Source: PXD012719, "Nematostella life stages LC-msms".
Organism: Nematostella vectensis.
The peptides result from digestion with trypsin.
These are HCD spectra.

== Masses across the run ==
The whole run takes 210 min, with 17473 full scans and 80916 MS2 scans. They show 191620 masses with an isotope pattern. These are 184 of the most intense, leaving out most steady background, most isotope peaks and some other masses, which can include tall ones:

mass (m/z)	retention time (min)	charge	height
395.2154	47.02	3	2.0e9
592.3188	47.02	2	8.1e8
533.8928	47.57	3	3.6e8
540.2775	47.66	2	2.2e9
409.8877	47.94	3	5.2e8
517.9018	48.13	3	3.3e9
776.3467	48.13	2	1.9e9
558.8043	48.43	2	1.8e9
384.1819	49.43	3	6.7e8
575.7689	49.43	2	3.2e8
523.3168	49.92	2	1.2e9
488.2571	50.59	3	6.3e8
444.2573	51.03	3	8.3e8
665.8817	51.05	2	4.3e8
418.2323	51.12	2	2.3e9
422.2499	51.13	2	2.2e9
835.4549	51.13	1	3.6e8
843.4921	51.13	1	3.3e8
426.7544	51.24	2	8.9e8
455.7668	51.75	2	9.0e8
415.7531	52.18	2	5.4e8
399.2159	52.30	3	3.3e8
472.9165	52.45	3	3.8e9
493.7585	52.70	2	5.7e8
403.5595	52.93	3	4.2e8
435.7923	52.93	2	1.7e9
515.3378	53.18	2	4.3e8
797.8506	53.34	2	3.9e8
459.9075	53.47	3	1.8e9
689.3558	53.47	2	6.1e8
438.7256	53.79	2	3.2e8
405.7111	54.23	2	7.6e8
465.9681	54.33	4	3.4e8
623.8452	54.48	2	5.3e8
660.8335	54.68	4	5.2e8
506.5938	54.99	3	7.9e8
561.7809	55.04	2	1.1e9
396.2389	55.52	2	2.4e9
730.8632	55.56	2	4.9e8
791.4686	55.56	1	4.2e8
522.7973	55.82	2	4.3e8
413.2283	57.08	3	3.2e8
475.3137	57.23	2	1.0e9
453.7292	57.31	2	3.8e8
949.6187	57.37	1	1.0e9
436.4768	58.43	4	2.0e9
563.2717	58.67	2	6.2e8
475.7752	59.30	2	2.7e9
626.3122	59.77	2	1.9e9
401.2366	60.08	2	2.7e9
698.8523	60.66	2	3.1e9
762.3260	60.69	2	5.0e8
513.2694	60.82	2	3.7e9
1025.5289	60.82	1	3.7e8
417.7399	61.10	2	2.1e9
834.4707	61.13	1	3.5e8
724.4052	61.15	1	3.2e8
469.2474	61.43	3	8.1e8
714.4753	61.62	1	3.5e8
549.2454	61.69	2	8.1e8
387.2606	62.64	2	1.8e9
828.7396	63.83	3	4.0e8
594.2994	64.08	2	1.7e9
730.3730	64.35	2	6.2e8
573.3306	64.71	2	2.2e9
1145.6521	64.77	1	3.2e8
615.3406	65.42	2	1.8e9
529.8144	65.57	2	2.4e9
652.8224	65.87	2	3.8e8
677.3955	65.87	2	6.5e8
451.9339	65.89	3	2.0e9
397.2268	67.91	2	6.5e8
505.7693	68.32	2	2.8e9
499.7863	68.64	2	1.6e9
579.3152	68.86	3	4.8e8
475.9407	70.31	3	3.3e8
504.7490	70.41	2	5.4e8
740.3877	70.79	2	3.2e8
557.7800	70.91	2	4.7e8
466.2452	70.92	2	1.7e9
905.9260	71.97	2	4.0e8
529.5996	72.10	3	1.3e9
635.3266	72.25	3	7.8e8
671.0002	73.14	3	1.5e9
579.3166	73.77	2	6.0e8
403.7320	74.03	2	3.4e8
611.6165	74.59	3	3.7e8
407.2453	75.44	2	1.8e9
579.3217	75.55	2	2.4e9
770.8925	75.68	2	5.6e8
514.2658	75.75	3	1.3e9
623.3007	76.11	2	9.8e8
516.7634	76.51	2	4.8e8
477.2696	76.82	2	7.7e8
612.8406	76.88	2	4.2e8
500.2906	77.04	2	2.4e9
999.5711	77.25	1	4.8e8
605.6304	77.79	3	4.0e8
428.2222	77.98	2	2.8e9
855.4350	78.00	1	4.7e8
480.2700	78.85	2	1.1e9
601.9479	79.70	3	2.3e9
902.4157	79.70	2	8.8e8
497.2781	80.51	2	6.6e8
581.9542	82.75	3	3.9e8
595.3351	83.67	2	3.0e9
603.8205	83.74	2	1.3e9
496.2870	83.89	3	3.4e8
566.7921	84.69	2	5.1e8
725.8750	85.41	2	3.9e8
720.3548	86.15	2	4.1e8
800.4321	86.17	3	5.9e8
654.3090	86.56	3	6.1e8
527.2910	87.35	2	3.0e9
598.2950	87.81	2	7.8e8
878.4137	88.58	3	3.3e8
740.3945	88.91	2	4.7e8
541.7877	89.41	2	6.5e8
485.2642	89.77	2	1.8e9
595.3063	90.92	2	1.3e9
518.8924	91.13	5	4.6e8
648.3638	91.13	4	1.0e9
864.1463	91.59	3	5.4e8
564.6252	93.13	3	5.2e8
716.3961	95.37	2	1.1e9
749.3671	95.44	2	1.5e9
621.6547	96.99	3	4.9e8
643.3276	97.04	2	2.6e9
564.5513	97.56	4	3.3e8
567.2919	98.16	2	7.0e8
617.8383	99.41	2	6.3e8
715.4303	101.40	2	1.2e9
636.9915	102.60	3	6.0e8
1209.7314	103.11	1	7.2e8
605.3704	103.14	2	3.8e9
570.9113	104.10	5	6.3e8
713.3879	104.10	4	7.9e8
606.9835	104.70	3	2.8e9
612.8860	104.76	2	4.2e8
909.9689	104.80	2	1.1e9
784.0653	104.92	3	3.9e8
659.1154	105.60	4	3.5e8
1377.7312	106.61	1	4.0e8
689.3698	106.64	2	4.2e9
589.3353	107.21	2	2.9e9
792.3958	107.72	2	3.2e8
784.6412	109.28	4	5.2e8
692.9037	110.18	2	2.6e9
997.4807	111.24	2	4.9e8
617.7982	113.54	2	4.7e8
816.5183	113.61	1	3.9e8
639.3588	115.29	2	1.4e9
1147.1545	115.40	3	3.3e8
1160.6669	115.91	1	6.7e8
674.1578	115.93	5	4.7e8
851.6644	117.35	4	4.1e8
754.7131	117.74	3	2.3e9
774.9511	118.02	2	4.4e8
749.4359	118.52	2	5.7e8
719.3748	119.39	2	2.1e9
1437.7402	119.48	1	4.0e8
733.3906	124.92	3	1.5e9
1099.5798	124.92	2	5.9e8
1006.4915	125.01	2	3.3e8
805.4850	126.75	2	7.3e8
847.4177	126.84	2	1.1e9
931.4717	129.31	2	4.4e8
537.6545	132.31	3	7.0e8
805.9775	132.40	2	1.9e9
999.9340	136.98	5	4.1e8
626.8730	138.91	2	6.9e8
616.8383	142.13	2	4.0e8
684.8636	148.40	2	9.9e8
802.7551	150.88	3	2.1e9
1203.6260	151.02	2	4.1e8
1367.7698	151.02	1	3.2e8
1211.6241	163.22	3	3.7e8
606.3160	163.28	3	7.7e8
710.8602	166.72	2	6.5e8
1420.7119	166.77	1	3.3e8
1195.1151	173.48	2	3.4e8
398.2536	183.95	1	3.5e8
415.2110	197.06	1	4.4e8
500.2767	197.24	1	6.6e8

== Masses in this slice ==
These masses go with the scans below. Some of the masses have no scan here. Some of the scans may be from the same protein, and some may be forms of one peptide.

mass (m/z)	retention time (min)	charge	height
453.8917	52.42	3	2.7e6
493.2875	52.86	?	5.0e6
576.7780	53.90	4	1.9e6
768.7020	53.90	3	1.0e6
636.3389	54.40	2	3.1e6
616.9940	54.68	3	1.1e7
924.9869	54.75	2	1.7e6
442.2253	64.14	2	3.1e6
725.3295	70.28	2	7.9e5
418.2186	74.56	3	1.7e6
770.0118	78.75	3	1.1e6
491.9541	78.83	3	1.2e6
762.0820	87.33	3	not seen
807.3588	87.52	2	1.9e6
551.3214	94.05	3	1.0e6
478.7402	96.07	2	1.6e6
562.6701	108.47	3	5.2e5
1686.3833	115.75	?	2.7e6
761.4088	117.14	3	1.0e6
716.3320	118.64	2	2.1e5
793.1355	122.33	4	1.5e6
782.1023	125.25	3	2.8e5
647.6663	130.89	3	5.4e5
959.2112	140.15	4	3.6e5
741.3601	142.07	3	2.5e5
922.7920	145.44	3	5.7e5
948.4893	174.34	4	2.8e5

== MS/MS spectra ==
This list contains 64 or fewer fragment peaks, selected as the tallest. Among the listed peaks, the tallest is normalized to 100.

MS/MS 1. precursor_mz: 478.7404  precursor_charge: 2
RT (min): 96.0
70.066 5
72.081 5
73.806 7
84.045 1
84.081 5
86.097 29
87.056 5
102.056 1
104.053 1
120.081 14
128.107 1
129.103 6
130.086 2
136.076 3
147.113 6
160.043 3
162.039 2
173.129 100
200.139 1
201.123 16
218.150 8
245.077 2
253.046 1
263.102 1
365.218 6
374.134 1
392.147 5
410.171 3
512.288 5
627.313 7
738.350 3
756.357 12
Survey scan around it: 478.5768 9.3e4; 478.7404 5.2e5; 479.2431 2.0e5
Putative peptide: SLEDFFAK
Confidence in the match: 99%
Identified fragments: 84.045 = immonium E-H2O, 84.081 = immonium K-NH3, 86.097 = immonium L/I, 102.056 = immonium E, 120.081 = immonium F, 129.103 = y1-H2O, 130.086 = y1-NH3, 147.113 = y1, 173.129 = a2, 200.139 = y2-H2O, 201.123 = b2, 218.150 = y2, 245.077 = int ED, 263.102 = int DF, 365.218 = y3, 374.134 = int EDF-H2O, 392.147 = int EDF, 410.171 = int DFF, 512.288 = y4, 627.313 = y5, 738.350 = y6-H2O, 756.357 = y6

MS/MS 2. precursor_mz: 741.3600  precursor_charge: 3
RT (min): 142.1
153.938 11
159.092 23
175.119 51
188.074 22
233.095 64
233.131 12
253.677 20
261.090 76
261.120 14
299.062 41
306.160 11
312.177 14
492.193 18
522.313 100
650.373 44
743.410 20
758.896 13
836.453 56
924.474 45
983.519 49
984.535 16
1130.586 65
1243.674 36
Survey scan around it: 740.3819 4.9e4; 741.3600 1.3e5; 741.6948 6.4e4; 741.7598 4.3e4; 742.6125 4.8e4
Putative peptide: MENPYAC[+57.0215]LLFFWQPLHR
Confidence in the match: 99%
Identified fragments: 159.092 = immonium W, 175.119 = y1, 233.095 = a2, 261.090 = b2, 312.177 = y2, 492.193 = int PYAC[+57.0215], 522.313 = y4, 650.373 = y5, 758.896 = y11 2+, 836.453 = y6, 924.474 = y14 2+, 983.519 = y7, 1130.586 = y8, 1243.674 = y9

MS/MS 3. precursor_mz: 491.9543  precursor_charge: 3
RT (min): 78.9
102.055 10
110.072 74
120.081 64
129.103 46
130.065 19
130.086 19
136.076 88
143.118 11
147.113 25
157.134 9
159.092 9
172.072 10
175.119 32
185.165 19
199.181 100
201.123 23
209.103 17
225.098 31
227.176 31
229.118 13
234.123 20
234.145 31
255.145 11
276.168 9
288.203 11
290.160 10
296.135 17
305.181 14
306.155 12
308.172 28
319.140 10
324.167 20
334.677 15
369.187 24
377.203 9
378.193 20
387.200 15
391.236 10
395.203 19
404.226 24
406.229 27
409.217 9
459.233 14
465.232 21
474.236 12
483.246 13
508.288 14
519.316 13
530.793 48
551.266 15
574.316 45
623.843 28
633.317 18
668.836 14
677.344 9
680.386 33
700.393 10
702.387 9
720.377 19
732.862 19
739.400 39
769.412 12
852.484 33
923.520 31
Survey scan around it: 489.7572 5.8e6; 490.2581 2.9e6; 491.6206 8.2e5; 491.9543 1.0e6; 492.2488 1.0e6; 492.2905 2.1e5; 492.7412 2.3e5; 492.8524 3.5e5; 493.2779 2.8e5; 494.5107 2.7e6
Putative peptide: ILVSHALGYITASK as its M+1 isotope
Confidence in the match: 99%
Identified fragments: 110.072 = immonium H, 129.103 = y1-H2O, 130.086 = y1-NH3, 136.076 = immonium Y, 147.113 = y1, 199.181 = a2, 209.103 = int HA, 225.098 = int SH, 227.176 = b2, 234.145 = y2, 296.135 = int SHA, 305.181 = y3, 306.155 = int VSH-H2O, 324.167 = int VSH, 395.203 = int VSHA, 406.229 = y4, 409.217 = int SHAL, 519.316 = y5, 530.793 = y10 2+, 623.843 = y12 2+, 680.386 = y13 2+, 739.400 = y7, 852.484 = y8, 923.520 = y9

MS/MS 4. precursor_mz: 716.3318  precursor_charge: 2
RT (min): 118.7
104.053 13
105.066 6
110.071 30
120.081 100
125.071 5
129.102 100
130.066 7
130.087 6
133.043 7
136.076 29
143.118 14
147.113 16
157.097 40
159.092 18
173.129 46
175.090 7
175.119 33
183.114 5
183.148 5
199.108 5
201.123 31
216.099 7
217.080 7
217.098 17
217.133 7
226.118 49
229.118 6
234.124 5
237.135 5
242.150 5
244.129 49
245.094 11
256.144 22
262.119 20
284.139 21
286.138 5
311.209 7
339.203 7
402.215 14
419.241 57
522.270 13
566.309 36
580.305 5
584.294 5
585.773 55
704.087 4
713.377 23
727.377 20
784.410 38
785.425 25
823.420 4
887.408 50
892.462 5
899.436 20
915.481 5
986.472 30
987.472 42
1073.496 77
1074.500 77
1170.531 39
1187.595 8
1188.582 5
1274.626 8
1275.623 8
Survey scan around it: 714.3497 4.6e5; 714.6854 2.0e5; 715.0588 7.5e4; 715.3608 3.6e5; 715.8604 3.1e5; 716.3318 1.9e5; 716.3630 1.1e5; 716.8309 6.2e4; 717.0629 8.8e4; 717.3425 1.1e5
Putative peptide: FNPWC[+57.0215]FELYR
Confidence in the match: 99%
Identified fragments: 120.081 = immonium F, 133.043 = immonium C(cam), 136.076 = immonium Y, 159.092 = immonium W, 175.119 = y1, 234.124 = a2, 245.094 = b2-NH3, 262.119 = b2, 580.305 = y4, 585.773 = y8 2+, 727.377 = y5, 887.408 = y6, 1073.496 = y7, 1074.500 = y7 M+1, 1170.531 = y8

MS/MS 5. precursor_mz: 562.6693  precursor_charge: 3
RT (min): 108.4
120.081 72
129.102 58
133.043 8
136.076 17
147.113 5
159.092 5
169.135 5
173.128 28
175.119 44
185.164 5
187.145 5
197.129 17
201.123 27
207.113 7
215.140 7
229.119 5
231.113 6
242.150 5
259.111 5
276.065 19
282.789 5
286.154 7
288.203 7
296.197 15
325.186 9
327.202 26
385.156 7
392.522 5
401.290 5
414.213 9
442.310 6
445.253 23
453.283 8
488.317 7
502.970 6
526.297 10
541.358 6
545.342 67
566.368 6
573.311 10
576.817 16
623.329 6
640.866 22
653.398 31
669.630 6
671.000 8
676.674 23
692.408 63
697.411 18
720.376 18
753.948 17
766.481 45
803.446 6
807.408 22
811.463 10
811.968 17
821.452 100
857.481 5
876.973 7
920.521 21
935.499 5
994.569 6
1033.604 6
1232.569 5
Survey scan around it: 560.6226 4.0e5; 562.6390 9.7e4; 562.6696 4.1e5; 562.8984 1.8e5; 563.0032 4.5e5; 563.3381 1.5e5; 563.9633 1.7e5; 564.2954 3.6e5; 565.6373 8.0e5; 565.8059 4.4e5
Putative peptide: SLKPVQLVEFGSLLR
Confidence in the match: 99%
Identified fragments: 120.081 = immonium F, 169.135 = int PV-CO, 173.128 = a2, 175.119 = y1, 197.129 = int PV, 201.123 = b2, 229.119 = int VE, 242.150 = int QL, 288.203 = y2, 325.186 = int PVQ, 327.202 = b6 2+, 401.290 = y3, 453.283 = int KPVQ, 488.317 = y4, 545.342 = y5, 653.398 = b6, 692.408 = y6, 766.481 = b7, 803.446 = y7-H2O, 821.452 = y7, 920.521 = y8, 1033.604 = y9

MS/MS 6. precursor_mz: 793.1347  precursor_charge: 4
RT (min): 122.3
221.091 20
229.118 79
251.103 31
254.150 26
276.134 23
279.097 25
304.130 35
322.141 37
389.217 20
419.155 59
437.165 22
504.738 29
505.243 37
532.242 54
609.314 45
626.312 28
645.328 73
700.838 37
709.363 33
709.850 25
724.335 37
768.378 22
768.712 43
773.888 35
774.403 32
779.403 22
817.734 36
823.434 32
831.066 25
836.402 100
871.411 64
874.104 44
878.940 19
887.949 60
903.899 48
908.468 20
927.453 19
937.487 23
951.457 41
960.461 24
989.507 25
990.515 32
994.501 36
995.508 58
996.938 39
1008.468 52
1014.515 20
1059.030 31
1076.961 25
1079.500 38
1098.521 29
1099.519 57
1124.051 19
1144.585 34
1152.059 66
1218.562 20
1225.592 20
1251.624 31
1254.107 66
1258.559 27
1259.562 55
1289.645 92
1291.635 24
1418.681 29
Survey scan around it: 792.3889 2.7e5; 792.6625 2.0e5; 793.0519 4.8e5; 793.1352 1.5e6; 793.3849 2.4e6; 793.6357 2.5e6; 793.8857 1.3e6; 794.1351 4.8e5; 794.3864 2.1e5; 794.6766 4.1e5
Putative peptide: IDYGTIGFGEENVEVKEPIAHFDTWFR
Confidence in the match: 99%
Identified fragments: 221.091 = int YG, 229.118 = b2, 251.103 = int DY-CO, 279.097 = int DY, 304.130 = int YGT-H2O, 322.141 = int YGT, 437.165 = int DYGT, 504.738 = y7 2+, 532.242 = b5-H2O, 609.314 = y4, 645.328 = y10 2+, 700.838 = y11-H2O 2+, 709.850 = y11 2+, 724.335 = y5, 768.378 = y19 3+, 768.712 = y19 3+ M+1, 773.888 = y12 2+, 823.434 = y13 2+, 836.402 = y21 3+, 871.411 = y6, 874.104 = y22 3+, 878.940 = y14-H2O 2+, 887.949 = y14 2+, 937.487 = y15 2+, 994.501 = y16 2+, 1008.468 = y7, 1059.030 = y17 2+, 1079.500 = y8, 1152.059 = y19 2+, 1225.592 = y20 2+, 1254.107 = y21 2+, 1289.645 = y10, 1418.681 = y11

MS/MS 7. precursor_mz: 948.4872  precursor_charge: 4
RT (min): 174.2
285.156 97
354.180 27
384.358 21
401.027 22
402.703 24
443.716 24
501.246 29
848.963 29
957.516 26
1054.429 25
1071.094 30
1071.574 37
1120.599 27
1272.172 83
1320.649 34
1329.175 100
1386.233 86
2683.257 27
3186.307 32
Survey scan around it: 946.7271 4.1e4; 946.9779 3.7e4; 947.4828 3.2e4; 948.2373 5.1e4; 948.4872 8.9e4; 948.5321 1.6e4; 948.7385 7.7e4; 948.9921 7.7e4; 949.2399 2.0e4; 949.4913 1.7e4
Putative peptide: NGLSFIETSALDSTNVEVAFHN[+0.9840]ILTEIYHIVSQK
Confidence in the match: 30%
Next best: NGLSFIETSALDSTNVEVAFHNILTEIYHIVSQ[+0.9840]K [15%]
Positional isomers that this scan does not fully resolve.
Identified fragments for the first candidate: 285.156 = b3, 354.180 = b4-H2O, 501.246 = b5-H2O, 957.516 = y16 2+, 1071.574 = y18 2+, 1272.172 = y22 2+, 1329.175 = b25-H2O 2+, 1386.233 = y24 2+

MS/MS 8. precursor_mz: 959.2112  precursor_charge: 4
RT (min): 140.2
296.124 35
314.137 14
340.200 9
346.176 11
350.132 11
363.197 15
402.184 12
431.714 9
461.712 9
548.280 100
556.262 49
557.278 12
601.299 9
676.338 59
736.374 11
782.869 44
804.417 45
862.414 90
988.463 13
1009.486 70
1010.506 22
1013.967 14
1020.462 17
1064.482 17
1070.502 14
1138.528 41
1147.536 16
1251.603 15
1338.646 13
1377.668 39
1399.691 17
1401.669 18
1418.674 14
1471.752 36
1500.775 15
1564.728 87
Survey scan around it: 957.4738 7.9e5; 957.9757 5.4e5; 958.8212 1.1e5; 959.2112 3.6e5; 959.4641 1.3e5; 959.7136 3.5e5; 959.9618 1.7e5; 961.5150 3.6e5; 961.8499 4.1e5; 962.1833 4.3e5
Putative peptide: YADESITIPKPDYWGGYTVIPESIEFWQGQTSR
Confidence in the match: 90%
Identified fragments: 296.124 = int PES-H2O, 314.137 = int PES, 346.176 = y3-NH3, 350.132 = b3, 363.197 = y3, 431.714 = y7 2+, 548.280 = y5, 556.262 = int PESIE, 601.299 = int PKPDY, 676.338 = y6, 782.869 = y13 2+, 862.414 = y7, 1009.486 = y8, 1020.462 = b18-H2O 2+, 1070.502 = b19-NH3 2+, 1138.528 = y9, 1251.603 = y10, 1338.646 = y11, 1564.728 = y13

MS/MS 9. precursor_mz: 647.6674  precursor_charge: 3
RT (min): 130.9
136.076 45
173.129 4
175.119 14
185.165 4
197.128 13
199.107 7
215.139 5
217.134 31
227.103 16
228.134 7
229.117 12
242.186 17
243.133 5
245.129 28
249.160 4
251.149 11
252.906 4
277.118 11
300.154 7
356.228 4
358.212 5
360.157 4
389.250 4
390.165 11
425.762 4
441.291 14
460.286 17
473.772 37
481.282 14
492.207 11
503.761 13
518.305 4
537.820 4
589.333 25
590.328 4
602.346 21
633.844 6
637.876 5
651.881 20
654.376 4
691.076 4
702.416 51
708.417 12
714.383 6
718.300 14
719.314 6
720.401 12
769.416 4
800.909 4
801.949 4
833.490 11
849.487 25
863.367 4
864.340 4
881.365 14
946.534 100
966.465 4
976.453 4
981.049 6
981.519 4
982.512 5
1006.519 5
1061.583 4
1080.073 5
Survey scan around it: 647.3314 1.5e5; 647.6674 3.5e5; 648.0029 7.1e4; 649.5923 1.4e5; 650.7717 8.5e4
Putative peptide: FETNPEYIPFLEATLR as its M+1 isotope
Confidence in the match: 99%
Identified fragments: 136.076 = immonium Y, 175.119 = y1, 197.128 = int TL-H2O, 199.107 = int PE-CO, 215.139 = int TL, 217.134 = int PF-CO, 227.103 = int PE, 243.133 = int LE, 245.129 = int PF, 277.118 = b2, 358.212 = int IPF, 360.157 = b3-H2O, 389.250 = y3, 390.165 = int PEY, 460.286 = y4, 473.772 = y8 2+, 492.207 = b4, 589.333 = y5, 702.416 = y6, 718.300 = b6, 849.487 = y7, 863.367 = b7-H2O, 864.340 = b7-NH3, 881.365 = b7, 946.534 = y8, 976.453 = b8-H2O

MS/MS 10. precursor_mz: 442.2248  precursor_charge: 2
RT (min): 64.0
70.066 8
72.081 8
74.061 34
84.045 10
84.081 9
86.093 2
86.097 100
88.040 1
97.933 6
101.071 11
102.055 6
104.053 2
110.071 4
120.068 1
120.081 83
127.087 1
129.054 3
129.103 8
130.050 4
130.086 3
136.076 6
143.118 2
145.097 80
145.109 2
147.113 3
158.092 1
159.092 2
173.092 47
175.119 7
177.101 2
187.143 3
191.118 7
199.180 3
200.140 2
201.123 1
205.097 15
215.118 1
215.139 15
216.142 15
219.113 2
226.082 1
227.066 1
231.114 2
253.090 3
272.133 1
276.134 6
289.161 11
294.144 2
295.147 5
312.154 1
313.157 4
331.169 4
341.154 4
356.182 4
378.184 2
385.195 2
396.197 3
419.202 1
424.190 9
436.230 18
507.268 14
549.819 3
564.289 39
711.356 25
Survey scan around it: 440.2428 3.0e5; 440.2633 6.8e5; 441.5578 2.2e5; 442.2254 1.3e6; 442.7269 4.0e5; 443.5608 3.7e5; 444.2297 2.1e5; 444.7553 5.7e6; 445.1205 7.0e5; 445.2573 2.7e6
Putative peptide: TAFGAFGGR
Confidence in the match: 99%
Identified fragments: 74.061 = a1, 120.081 = immonium F, 145.097 = a2, 158.092 = y1-NH3, 173.092 = b2, 175.119 = y1, 177.101 = int FG-CO, 191.118 = int AF-CO, 205.097 = int FG, 219.113 = int AF, 272.133 = y3-NH3, 276.134 = int AFG, 289.161 = y3, 356.182 = y7 2+, 419.202 = y4-NH3, 436.230 = y4, 507.268 = y5, 564.289 = y6, 711.356 = y7

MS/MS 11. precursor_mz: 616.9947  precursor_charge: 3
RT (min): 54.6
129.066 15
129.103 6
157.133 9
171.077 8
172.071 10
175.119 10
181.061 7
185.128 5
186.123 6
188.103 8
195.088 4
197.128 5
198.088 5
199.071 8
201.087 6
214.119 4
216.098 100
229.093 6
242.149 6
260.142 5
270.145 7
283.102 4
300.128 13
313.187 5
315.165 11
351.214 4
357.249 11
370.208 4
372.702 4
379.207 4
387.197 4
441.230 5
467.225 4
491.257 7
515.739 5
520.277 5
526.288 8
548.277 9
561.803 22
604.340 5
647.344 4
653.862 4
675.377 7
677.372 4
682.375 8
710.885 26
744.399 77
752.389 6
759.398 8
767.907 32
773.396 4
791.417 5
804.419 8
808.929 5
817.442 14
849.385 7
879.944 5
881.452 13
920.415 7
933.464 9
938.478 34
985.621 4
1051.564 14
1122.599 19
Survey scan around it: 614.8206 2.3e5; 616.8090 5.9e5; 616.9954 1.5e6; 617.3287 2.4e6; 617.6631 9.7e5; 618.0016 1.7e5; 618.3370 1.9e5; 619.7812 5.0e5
Putative peptide: TNVNGGAIALGHPVGTSGAR
Confidence in the match: 99%
Identified fragments: 129.066 = int GA, 172.071 = int NG, 175.119 = y1, 186.123 = int NV-CO, 188.103 = a2, 195.088 = int GH, 197.128 = int PV, 198.088 = b2-H2O, 199.071 = b2-NH3, 214.119 = int NV, 216.098 = b2, 229.093 = int NGG, 242.149 = int GAI, 300.128 = int NGGA, 315.165 = b3, 372.702 = y8 2+, 379.207 = int ALGH, 441.230 = y9 2+, 491.257 = y5, 526.288 = y11 2+, 548.277 = y6, 561.803 = y12 2+, 647.344 = y7, 653.862 = y14 2+, 682.375 = y15 2+, 710.885 = y16 2+, 744.399 = y8, 759.398 = y17-NH3 2+, 767.907 = y17 2+, 808.929 = y18-NH3 2+, 817.442 = y18 2+, 881.452 = y9, 938.478 = y10, 1051.564 = y11, 1122.599 = y12
Looks chimeric with: ALQASFNNPDR/2 at m/z 616.80, with 185.128 = b2, 313.187 = b3, 387.197 = y3, 849.385 = y7, 920.415 = y8

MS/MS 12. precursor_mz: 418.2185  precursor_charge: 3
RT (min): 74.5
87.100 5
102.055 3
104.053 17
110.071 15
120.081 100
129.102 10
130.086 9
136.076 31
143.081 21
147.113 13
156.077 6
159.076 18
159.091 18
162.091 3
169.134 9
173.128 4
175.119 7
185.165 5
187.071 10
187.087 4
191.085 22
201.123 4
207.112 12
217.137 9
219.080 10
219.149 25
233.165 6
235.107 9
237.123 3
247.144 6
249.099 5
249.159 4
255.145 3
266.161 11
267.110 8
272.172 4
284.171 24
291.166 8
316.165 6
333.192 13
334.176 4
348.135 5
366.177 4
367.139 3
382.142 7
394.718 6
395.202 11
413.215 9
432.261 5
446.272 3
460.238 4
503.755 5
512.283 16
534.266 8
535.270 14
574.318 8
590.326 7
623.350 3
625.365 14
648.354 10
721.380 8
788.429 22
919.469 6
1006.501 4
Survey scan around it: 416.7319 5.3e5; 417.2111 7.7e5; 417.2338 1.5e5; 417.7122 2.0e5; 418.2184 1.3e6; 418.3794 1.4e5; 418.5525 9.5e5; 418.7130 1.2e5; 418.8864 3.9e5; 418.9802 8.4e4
Putative peptide: unassigned

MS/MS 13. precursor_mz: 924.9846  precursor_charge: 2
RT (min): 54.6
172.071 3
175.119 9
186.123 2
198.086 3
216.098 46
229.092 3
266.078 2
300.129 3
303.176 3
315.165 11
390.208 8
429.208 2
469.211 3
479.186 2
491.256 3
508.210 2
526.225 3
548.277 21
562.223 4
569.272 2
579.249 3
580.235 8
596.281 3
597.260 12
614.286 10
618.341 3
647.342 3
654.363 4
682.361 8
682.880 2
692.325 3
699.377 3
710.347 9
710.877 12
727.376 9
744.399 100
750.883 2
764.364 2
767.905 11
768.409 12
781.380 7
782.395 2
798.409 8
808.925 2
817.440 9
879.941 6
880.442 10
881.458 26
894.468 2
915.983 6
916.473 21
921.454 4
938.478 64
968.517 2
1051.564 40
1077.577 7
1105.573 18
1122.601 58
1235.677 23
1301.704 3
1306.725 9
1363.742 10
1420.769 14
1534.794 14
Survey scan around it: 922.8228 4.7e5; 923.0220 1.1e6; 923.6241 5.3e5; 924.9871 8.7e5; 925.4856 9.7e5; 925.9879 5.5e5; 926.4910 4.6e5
The same neutral mass as scan 11, at another charge and at about the same time. Shared peaks include scan 11's y7, y8, y9, y10, y11, y12, y17 2+ and y18 2+.
Putative peptide: TNVNGGAIALGHPVGTSGAR
Confidence in the match: 99%
Identified fragments: 172.071 = int NG, 175.119 = y1, 198.086 = b2-H2O, 216.098 = b2, 229.092 = int NGG, 300.129 = int NGGA, 303.176 = y3, 315.165 = b3, 390.208 = y4, 429.208 = b4, 491.256 = y5, 526.225 = b6-NH3, 548.277 = y6, 596.281 = b7-H2O, 597.260 = b7-NH3, 614.286 = b7, 618.341 = y13 2+, 647.342 = y7, 699.377 = a8, 710.347 = b8-NH3, 727.376 = b8, 744.399 = y8, 767.905 = y17 2+, 768.409 = y17 2+ M+1, 781.380 = b9-NH3, 798.409 = b9, 808.925 = y18-NH3 2+, 817.440 = y18 2+, 881.458 = y9, 894.468 = b10-NH3, 915.983 = prec-H2O 2+, 916.473 = prec-NH3 2+, 921.454 = y10-NH3, 938.478 = y10, 968.517 = b11, 1051.564 = y11, 1077.577 = a12, 1105.573 = b12, 1122.601 = y12, 1235.677 = y13, 1301.704 = b14, 1306.725 = y14, 1363.742 = y15, 1420.769 = y16, 1534.794 = y17

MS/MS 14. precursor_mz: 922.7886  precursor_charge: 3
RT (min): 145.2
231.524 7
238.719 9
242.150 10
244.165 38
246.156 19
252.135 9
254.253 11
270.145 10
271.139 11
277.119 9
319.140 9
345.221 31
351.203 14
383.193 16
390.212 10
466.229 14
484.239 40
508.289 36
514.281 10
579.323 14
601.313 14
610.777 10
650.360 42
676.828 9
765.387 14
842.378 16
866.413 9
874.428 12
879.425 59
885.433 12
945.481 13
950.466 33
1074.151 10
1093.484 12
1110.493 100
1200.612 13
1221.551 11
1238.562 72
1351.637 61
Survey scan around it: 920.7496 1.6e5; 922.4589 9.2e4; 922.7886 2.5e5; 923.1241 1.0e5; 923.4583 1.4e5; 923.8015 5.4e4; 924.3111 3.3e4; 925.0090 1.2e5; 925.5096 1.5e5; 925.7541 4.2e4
Putative peptide: VDPATVDSVIFGNVLQC[+57.0215]ANDAAYVAR as its M+1 isotope
Confidence in the match: 85%
Next best: VDPATVDSVIFGN[+0.9840]VLQC[+57.0215]ANDAAYVAR [10%]
Deamidation and a 13C precursor both add about 1 Da.
Identified fragments for the first candidate: 242.150 = int LQ, 246.156 = y2, 252.135 = int PAT-H2O, 270.145 = int PAT, 271.139 = int GNV, 319.140 = int FGN, 345.221 = y3, 383.193 = b4, 466.229 = b5-H2O, 484.239 = b5, 508.289 = y4, 579.323 = y5, 610.777 = y11-H2O 2+, 650.360 = y6, 765.387 = y7, 879.425 = y8, 950.466 = y9, 1110.493 = y10, 1238.562 = y11, 1351.637 = y12

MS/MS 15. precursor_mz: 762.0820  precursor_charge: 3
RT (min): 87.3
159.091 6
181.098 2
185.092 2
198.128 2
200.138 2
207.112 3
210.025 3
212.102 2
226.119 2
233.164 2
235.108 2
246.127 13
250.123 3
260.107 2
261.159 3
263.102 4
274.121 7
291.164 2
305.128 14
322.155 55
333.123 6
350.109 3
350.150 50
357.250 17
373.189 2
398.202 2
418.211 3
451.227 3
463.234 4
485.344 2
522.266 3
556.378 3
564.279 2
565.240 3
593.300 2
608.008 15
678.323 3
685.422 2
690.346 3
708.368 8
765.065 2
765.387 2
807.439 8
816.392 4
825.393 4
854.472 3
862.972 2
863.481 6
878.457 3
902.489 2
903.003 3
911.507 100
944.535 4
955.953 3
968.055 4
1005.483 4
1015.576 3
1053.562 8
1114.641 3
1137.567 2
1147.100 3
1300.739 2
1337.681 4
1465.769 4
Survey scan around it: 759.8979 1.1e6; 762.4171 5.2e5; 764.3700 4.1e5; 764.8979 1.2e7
Putative peptide: WYIPPQQASVVASTAEAKPLK
Confidence in the match: 99%
Identified fragments: 159.091 = immonium W, 200.138 = int AK, 226.119 = int PQ, 322.155 = a2, 350.150 = b2, 357.250 = y3, 451.227 = int PPQQ, 463.234 = b3, 485.344 = y4, 522.266 = int PPQQA, 556.378 = y5, 608.008 = y18 3+, 685.422 = y6, 854.472 = y17-NH3 2+, 862.972 = y17 2+, 902.489 = y18-H2O 2+, 903.003 = y18-NH3 2+, 911.507 = y18 2+, 944.535 = y9, 968.055 = y19 2+, 1015.576 = y10, 1114.641 = y11, 1300.739 = y13

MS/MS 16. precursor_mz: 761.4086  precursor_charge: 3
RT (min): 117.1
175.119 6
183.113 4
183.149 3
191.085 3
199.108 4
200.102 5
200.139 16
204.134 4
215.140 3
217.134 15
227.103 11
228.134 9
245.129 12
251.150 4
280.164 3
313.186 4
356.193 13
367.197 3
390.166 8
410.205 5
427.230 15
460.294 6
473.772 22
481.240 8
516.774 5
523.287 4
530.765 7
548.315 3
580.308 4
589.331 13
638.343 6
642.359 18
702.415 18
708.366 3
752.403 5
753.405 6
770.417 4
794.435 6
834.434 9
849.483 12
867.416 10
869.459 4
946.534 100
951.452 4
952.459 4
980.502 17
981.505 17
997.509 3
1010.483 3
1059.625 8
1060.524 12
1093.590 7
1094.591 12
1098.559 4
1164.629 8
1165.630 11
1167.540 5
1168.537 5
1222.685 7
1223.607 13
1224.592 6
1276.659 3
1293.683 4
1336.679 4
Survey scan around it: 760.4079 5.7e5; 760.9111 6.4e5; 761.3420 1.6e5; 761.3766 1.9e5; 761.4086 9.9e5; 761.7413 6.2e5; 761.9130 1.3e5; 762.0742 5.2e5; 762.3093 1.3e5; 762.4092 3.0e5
Putative peptide: LTKFETNPEYIPFLEATLR
Confidence in the match: 99%
Identified fragments: 175.119 = y1, 199.108 = int PE-CO, 215.140 = b2, 217.134 = int PF-CO, 227.103 = int PE, 245.129 = int PF, 390.166 = int PEY, 460.294 = y4, 473.772 = y8 2+, 530.765 = b9 2+, 589.331 = y5, 702.415 = y6, 708.366 = b12-H2O 2+, 834.434 = b7, 849.483 = y7, 946.534 = y8, 1059.625 = y9, 1060.524 = b9, 1222.685 = y10, 1223.607 = b10, 1336.679 = b11

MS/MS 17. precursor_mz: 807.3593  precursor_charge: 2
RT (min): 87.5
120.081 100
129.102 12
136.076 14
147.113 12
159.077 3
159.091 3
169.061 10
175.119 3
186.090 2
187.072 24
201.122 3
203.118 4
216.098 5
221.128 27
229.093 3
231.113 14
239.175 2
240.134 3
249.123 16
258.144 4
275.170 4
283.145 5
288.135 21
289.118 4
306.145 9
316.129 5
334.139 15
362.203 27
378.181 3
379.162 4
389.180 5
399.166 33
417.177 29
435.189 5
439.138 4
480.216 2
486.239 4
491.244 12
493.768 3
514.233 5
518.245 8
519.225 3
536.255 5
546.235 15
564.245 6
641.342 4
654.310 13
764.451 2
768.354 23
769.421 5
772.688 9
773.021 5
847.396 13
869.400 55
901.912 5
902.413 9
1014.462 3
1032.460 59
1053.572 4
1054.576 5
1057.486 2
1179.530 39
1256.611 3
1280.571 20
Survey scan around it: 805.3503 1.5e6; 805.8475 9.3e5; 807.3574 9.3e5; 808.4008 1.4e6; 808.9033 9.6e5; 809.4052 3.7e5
Putative peptide: EGFTFYTNYESQK
Confidence in the match: 99%
Identified fragments: 120.081 = immonium F, 129.102 = y1-H2O, 136.076 = immonium Y, 147.113 = y1, 159.077 = a2, 169.061 = b2-H2O, 187.072 = b2, 216.098 = int TN, 221.128 = int FT-CO, 231.113 = int FT-H2O, 249.123 = int FT, 258.144 = y2-NH3, 275.170 = y2, 306.145 = a3, 316.129 = b3-H2O, 334.139 = b3, 362.203 = y3, 379.162 = int YTN, 417.177 = b4-H2O, 435.189 = b4, 491.244 = y4, 564.245 = b5-H2O, 654.310 = y5, 768.354 = y6, 869.400 = y7, 1014.462 = y8-H2O, 1032.460 = y8, 1179.530 = y9, 1280.571 = y10

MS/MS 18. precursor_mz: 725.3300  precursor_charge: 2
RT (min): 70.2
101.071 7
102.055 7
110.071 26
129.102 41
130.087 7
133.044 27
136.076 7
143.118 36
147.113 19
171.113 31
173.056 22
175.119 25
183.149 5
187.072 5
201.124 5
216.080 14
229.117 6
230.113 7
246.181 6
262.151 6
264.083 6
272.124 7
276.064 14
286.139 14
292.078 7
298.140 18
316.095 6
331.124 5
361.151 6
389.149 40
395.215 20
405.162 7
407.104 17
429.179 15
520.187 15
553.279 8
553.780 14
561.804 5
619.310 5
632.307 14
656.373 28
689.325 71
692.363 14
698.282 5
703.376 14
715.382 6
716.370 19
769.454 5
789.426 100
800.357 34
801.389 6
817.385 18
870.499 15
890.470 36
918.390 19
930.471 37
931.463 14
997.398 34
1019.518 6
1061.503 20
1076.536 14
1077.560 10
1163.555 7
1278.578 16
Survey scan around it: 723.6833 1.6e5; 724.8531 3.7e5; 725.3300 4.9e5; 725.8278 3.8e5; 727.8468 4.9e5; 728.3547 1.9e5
Putative peptide: IDC[+57.0215]MLQGPC[+57.0215]EVK
Confidence in the match: 99%
Identified fragments: 101.071 = immonium Q, 102.055 = immonium E, 129.102 = y1-H2O, 130.087 = y1-NH3, 133.044 = immonium C(cam), 147.113 = y1, 201.124 = a2, 229.117 = b2, 246.181 = y2, 361.151 = a3, 389.149 = b3, 405.162 = int C[+57.0215]ML, 407.104 = int DC[+57.0215]M, 520.187 = b4, 632.307 = y5, 689.325 = y6, 817.385 = y7, 930.471 = y8, 1061.503 = y9
Looks chimeric with: AVDSGETPPSVFSR/2 at m/z 724.85, with 171.113 = b2, 175.119 = y1, 262.151 = y2, 286.139 = b3, 789.426 = y7, 890.470 = y8, 1019.518 = y9, 1076.536 = y10

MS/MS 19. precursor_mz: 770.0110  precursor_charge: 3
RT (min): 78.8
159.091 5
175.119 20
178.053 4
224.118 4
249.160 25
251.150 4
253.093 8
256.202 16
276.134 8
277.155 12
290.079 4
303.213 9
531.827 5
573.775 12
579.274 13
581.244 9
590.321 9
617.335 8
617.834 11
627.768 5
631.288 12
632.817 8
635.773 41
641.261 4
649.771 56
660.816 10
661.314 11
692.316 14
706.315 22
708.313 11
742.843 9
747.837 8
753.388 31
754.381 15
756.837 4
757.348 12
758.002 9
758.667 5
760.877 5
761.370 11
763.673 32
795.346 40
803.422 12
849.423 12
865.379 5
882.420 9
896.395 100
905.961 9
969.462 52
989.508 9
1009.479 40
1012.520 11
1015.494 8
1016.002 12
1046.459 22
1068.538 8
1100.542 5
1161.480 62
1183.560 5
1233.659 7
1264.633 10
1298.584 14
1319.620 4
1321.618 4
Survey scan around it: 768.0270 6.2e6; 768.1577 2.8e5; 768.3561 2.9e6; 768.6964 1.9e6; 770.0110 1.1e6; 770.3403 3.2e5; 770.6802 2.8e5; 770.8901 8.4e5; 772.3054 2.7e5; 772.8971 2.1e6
Putative peptide: WGVRDESTDDHLTSELC[+57.0215]MR as its M+1 isotope
Confidence in the match: 90%
Identified fragments: 159.091 = immonium W, 175.119 = y1, 251.150 = int HL, 253.093 = int DH, 573.775 = y9 2+, 579.274 = y4, 581.244 = b10 2+, 631.288 = y10 2+, 641.261 = b11-NH3 2+, 649.771 = b11 2+, 706.315 = b12 2+, 708.313 = y5, 747.837 = b13-H2O 2+, 756.837 = b13 2+, 763.673 = prec-H2O 3+, 795.346 = y6, 896.395 = y7, 1009.479 = y8, 1046.459 = b9, 1161.480 = b10

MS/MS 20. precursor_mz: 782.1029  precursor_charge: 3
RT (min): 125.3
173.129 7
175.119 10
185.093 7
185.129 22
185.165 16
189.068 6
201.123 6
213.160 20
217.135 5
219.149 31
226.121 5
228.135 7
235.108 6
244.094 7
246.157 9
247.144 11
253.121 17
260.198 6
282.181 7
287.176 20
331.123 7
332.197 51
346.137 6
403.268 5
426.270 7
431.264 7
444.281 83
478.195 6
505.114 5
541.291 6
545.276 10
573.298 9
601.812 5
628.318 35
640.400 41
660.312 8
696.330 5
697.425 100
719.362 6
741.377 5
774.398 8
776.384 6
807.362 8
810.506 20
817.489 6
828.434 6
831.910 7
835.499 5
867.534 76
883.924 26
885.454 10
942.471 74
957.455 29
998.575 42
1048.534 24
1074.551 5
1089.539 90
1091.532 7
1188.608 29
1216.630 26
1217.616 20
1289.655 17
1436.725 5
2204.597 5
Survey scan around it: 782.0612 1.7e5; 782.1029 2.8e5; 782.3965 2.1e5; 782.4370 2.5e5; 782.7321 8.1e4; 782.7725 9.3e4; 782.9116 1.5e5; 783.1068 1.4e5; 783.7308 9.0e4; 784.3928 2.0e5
Putative peptide: LVSYSINGVDPAIM[+15.9949]GIGPVPSIK as its M+1 isotope
Confidence in the match: 60%
Next best: LVSYSINGVDP[+15.9949]AIMGIGPVPSIK as its M+1 isotope [30%]
Positional isomers that this scan does not fully resolve.
Identified fragments for the first candidate: 185.165 = a2, 213.160 = b2, 228.135 = int GIG, 260.198 = y2, 282.181 = b3-H2O, 426.270 = y4-H2O, 444.281 = y4, 640.400 = y6, 697.425 = y7, 810.506 = y8, 867.534 = y9, 1048.534 = b10, 1216.630 = b12

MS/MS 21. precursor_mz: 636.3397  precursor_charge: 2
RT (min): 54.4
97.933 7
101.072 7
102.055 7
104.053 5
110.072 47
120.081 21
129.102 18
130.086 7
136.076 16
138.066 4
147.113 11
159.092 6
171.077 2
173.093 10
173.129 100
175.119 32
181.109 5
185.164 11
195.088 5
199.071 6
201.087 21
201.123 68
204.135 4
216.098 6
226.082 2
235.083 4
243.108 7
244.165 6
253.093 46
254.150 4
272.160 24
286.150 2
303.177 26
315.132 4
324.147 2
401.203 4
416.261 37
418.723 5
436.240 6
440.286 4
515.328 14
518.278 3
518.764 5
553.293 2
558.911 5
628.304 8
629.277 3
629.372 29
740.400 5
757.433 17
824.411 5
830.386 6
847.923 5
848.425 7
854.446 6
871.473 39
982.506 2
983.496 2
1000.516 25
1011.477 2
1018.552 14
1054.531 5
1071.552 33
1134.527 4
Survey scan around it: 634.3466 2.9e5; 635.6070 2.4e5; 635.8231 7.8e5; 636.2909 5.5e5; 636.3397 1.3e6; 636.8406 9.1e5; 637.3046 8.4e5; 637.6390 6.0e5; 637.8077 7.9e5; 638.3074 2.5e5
Putative peptide: SLAENQNVLQR
Confidence in the match: 99%
Identified fragments: 101.072 = immonium Q, 102.055 = immonium E, 173.093 = int AE-CO, 173.129 = a2, 175.119 = y1, 201.087 = int AE, 201.123 = b2, 243.108 = int NQ, 244.165 = a3, 254.150 = b3-H2O, 272.160 = b3, 286.150 = y2-NH3, 303.177 = y2, 315.132 = int AEN, 401.203 = b4, 416.261 = y3, 436.240 = y7 2+, 515.328 = y4, 629.372 = y5, 740.400 = y6-NH3, 757.433 = y6, 854.446 = y7-NH3, 871.473 = y7, 982.506 = y8-H2O, 983.496 = y8-NH3, 1000.516 = y8, 1054.531 = y9-NH3, 1071.552 = y9

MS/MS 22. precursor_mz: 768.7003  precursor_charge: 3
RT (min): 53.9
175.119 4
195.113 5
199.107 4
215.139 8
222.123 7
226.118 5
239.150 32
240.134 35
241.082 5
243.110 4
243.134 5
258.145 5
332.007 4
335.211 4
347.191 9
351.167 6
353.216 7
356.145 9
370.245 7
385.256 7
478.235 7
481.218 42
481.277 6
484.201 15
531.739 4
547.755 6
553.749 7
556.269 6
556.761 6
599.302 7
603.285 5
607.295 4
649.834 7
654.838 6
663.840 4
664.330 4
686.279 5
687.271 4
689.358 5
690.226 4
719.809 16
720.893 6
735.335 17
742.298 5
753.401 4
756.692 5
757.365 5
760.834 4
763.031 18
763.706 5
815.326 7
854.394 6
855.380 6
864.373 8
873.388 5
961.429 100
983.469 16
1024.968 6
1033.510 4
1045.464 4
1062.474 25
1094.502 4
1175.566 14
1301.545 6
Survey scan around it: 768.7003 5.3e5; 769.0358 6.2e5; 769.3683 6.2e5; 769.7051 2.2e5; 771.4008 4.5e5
Putative peptide: QKLEEEDKELTPEEQMAEK
Confidence in the match: 99%
Identified fragments: 199.107 = int TP, 215.139 = int LT, 239.150 = b2-H2O, 240.134 = b2-NH3, 243.134 = int LE, 258.145 = y2-H2O, 347.191 = y3, 353.216 = b3-NH3, 356.145 = int PEE, 370.245 = b3, 478.235 = y4, 481.218 = y8 2+, 481.277 = b4-H2O, 484.201 = int PEEQ, 531.739 = y9 2+, 556.269 = b9-H2O 2+, 556.761 = b9-NH3 2+, 686.279 = int PEEQMA, 735.335 = y6, 757.365 = b6, 763.031 = prec-NH3 3+, 854.394 = b7-H2O, 855.380 = b7-NH3, 864.373 = y7, 961.429 = y8, 983.469 = b8-NH3, 1045.464 = y9-NH3, 1062.474 = y9, 1175.566 = y10

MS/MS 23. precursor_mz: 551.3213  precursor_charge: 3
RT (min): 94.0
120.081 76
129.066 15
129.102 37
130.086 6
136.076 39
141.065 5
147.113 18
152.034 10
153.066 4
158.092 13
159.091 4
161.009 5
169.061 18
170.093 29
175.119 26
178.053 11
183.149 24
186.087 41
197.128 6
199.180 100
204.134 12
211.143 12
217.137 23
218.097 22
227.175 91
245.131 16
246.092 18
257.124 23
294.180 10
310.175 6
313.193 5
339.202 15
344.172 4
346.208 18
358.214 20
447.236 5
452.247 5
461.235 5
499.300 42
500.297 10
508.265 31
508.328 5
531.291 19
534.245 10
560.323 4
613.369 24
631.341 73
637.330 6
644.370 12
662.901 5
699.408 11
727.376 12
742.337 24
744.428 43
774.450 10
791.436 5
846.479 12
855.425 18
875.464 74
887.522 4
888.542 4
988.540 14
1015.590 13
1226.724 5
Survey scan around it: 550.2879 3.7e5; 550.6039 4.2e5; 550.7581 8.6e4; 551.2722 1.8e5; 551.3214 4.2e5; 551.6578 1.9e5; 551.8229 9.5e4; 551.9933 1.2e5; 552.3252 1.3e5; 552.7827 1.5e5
Putative peptide: GQAAVPIQLTLLHYK
Confidence in the match: 99%
Identified fragments: 129.102 = y1-H2O, 130.086 = y1-NH3, 136.076 = immonium Y, 147.113 = y1, 158.092 = a2, 169.061 = b2-NH3, 186.087 = b2, 257.124 = b3, 310.175 = y2, 339.202 = int PIQ, 447.236 = y3, 499.300 = y8-H2O 2+, 560.323 = y4, 613.369 = y10 2+, 662.901 = y11 2+, 744.428 = b14-H2O 2+, 774.450 = y6, 887.522 = y7, 1015.590 = y8

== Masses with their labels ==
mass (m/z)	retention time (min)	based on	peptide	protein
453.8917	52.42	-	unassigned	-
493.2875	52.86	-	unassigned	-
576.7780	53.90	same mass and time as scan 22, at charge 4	QKLEEEDKELTPEEQMAEK	v1g240395
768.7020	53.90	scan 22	QKLEEEDKELTPEEQMAEK	v1g240395
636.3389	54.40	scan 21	SLAENQNVLQR	GrpE protein homolog (A7RMW1)
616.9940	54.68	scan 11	TNVNGGAIALGHPVGTSGAR	Uncharacterized protein (A7SEN0)
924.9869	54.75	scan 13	TNVNGGAIALGHPVGTSGAR	Uncharacterized protein (A7SEN0)
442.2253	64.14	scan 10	TAFGAFGGR	Uncharacterized protein (A7SEN0)
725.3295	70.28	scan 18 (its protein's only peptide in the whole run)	IDC[+57.0215]MLQGPC[+57.0215]EVK	Uncharacterized protein (A7SQI9) (rests on one peptide)
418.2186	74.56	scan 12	unassigned	-
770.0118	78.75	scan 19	WGVRDESTDDHLTSELC[+57.0215]MR as its M+1 isotope	AAA+ ATPase domain-containing protein (A7RNA9)
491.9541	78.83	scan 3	ILVSHALGYITASK as its M+1 isotope	AAA+ ATPase domain-containing protein (A7RNA9)
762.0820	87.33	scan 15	WYIPPQQASVVASTAEAKPLK	Arf-GAP domain-containing protein (A7RTM9)
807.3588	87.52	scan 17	EGFTFYTNYESQK	pyridoxal 5'-phosphate synthase (A7RG83)
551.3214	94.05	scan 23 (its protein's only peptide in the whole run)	GQAAVPIQLTLLHYK	TRPM2 (rests on one peptide)
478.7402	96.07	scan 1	SLEDFFAK	Protein CDV3 homolog (A7SFV4)
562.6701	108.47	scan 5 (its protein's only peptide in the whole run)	SLKPVQLVEFGSLLR	RNA 3'-terminal phosphate cyclase (A7S6R8) (rests on one peptide)
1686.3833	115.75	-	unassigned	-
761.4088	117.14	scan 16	LTKFETNPEYIPFLEATLR	v1g240395
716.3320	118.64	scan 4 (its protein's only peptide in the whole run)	FNPWC[+57.0215]FELYR	Lipid droplet-regulating VLDL assembly factor AUP1 (A7SVC7) (rests on one peptide)
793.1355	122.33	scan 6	IDYGTIGFGEENVEVKEPIAHFDTWFR	pyridoxal 5'-phosphate synthase (A7RG83)
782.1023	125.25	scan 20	LVSYSINGVDPAIM[+15.9949]GIGPVPSIK as its M+1 isotope (site uncertain)	Uncharacterized protein (A7SEN0)
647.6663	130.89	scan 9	FETNPEYIPFLEATLR as its M+1 isotope	v1g240395
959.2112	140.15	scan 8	YADESITIPKPDYWGGYTVIPESIEFWQGQTSR	pyridoxal 5'-phosphate synthase (A7RG83)
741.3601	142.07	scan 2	MENPYAC[+57.0215]LLFFWQPLHR	pyridoxal 5'-phosphate synthase (A7RG83)
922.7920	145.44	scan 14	VDPATVDSVIFGNVLQC[+57.0215]ANDAAYVAR as its M+1 isotope	Uncharacterized protein (A7SEN0)
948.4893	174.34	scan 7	NGLSFIETSALDSTNVEVAFHN[+0.9840]ILTEIYHIVSQK (only a guess)	Ras-related protein Rab-11A (A7ST02), if the peptide is right

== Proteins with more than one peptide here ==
- Scans 2, 6, 8 and 17: 4 peptides of pyridoxal 5'-phosphate synthase (NEMVEDRAFT_v1g80869, A7RG83). These scans cover residues 3-29, 67-79, 84-100 and 157-189 of its 224 residues.
- Scans 3 and 19: 2 peptides of AAA+ ATPase domain-containing protein (NEMVEDRAFT_v1g87696, A7RNA9). These scans cover residues 47-65 and 547-560 of its 625 residues.
- Scans 9, 16 and 22: 3 peptides of Eukaryotic translation initiation factor 3 subunit J (v1g240395, A7RSH7). These scans cover residues 86-104 and 158-176 of its 247 residues.
- Scans 10, 11, 13, 14 and 20: 4 peptides of Uncharacterized protein (NEMVEDRAFT_v1g188937, A7SEN0). These scans cover residues 15-23, 46-71, 279-301 and 341-360 of its 397 residues.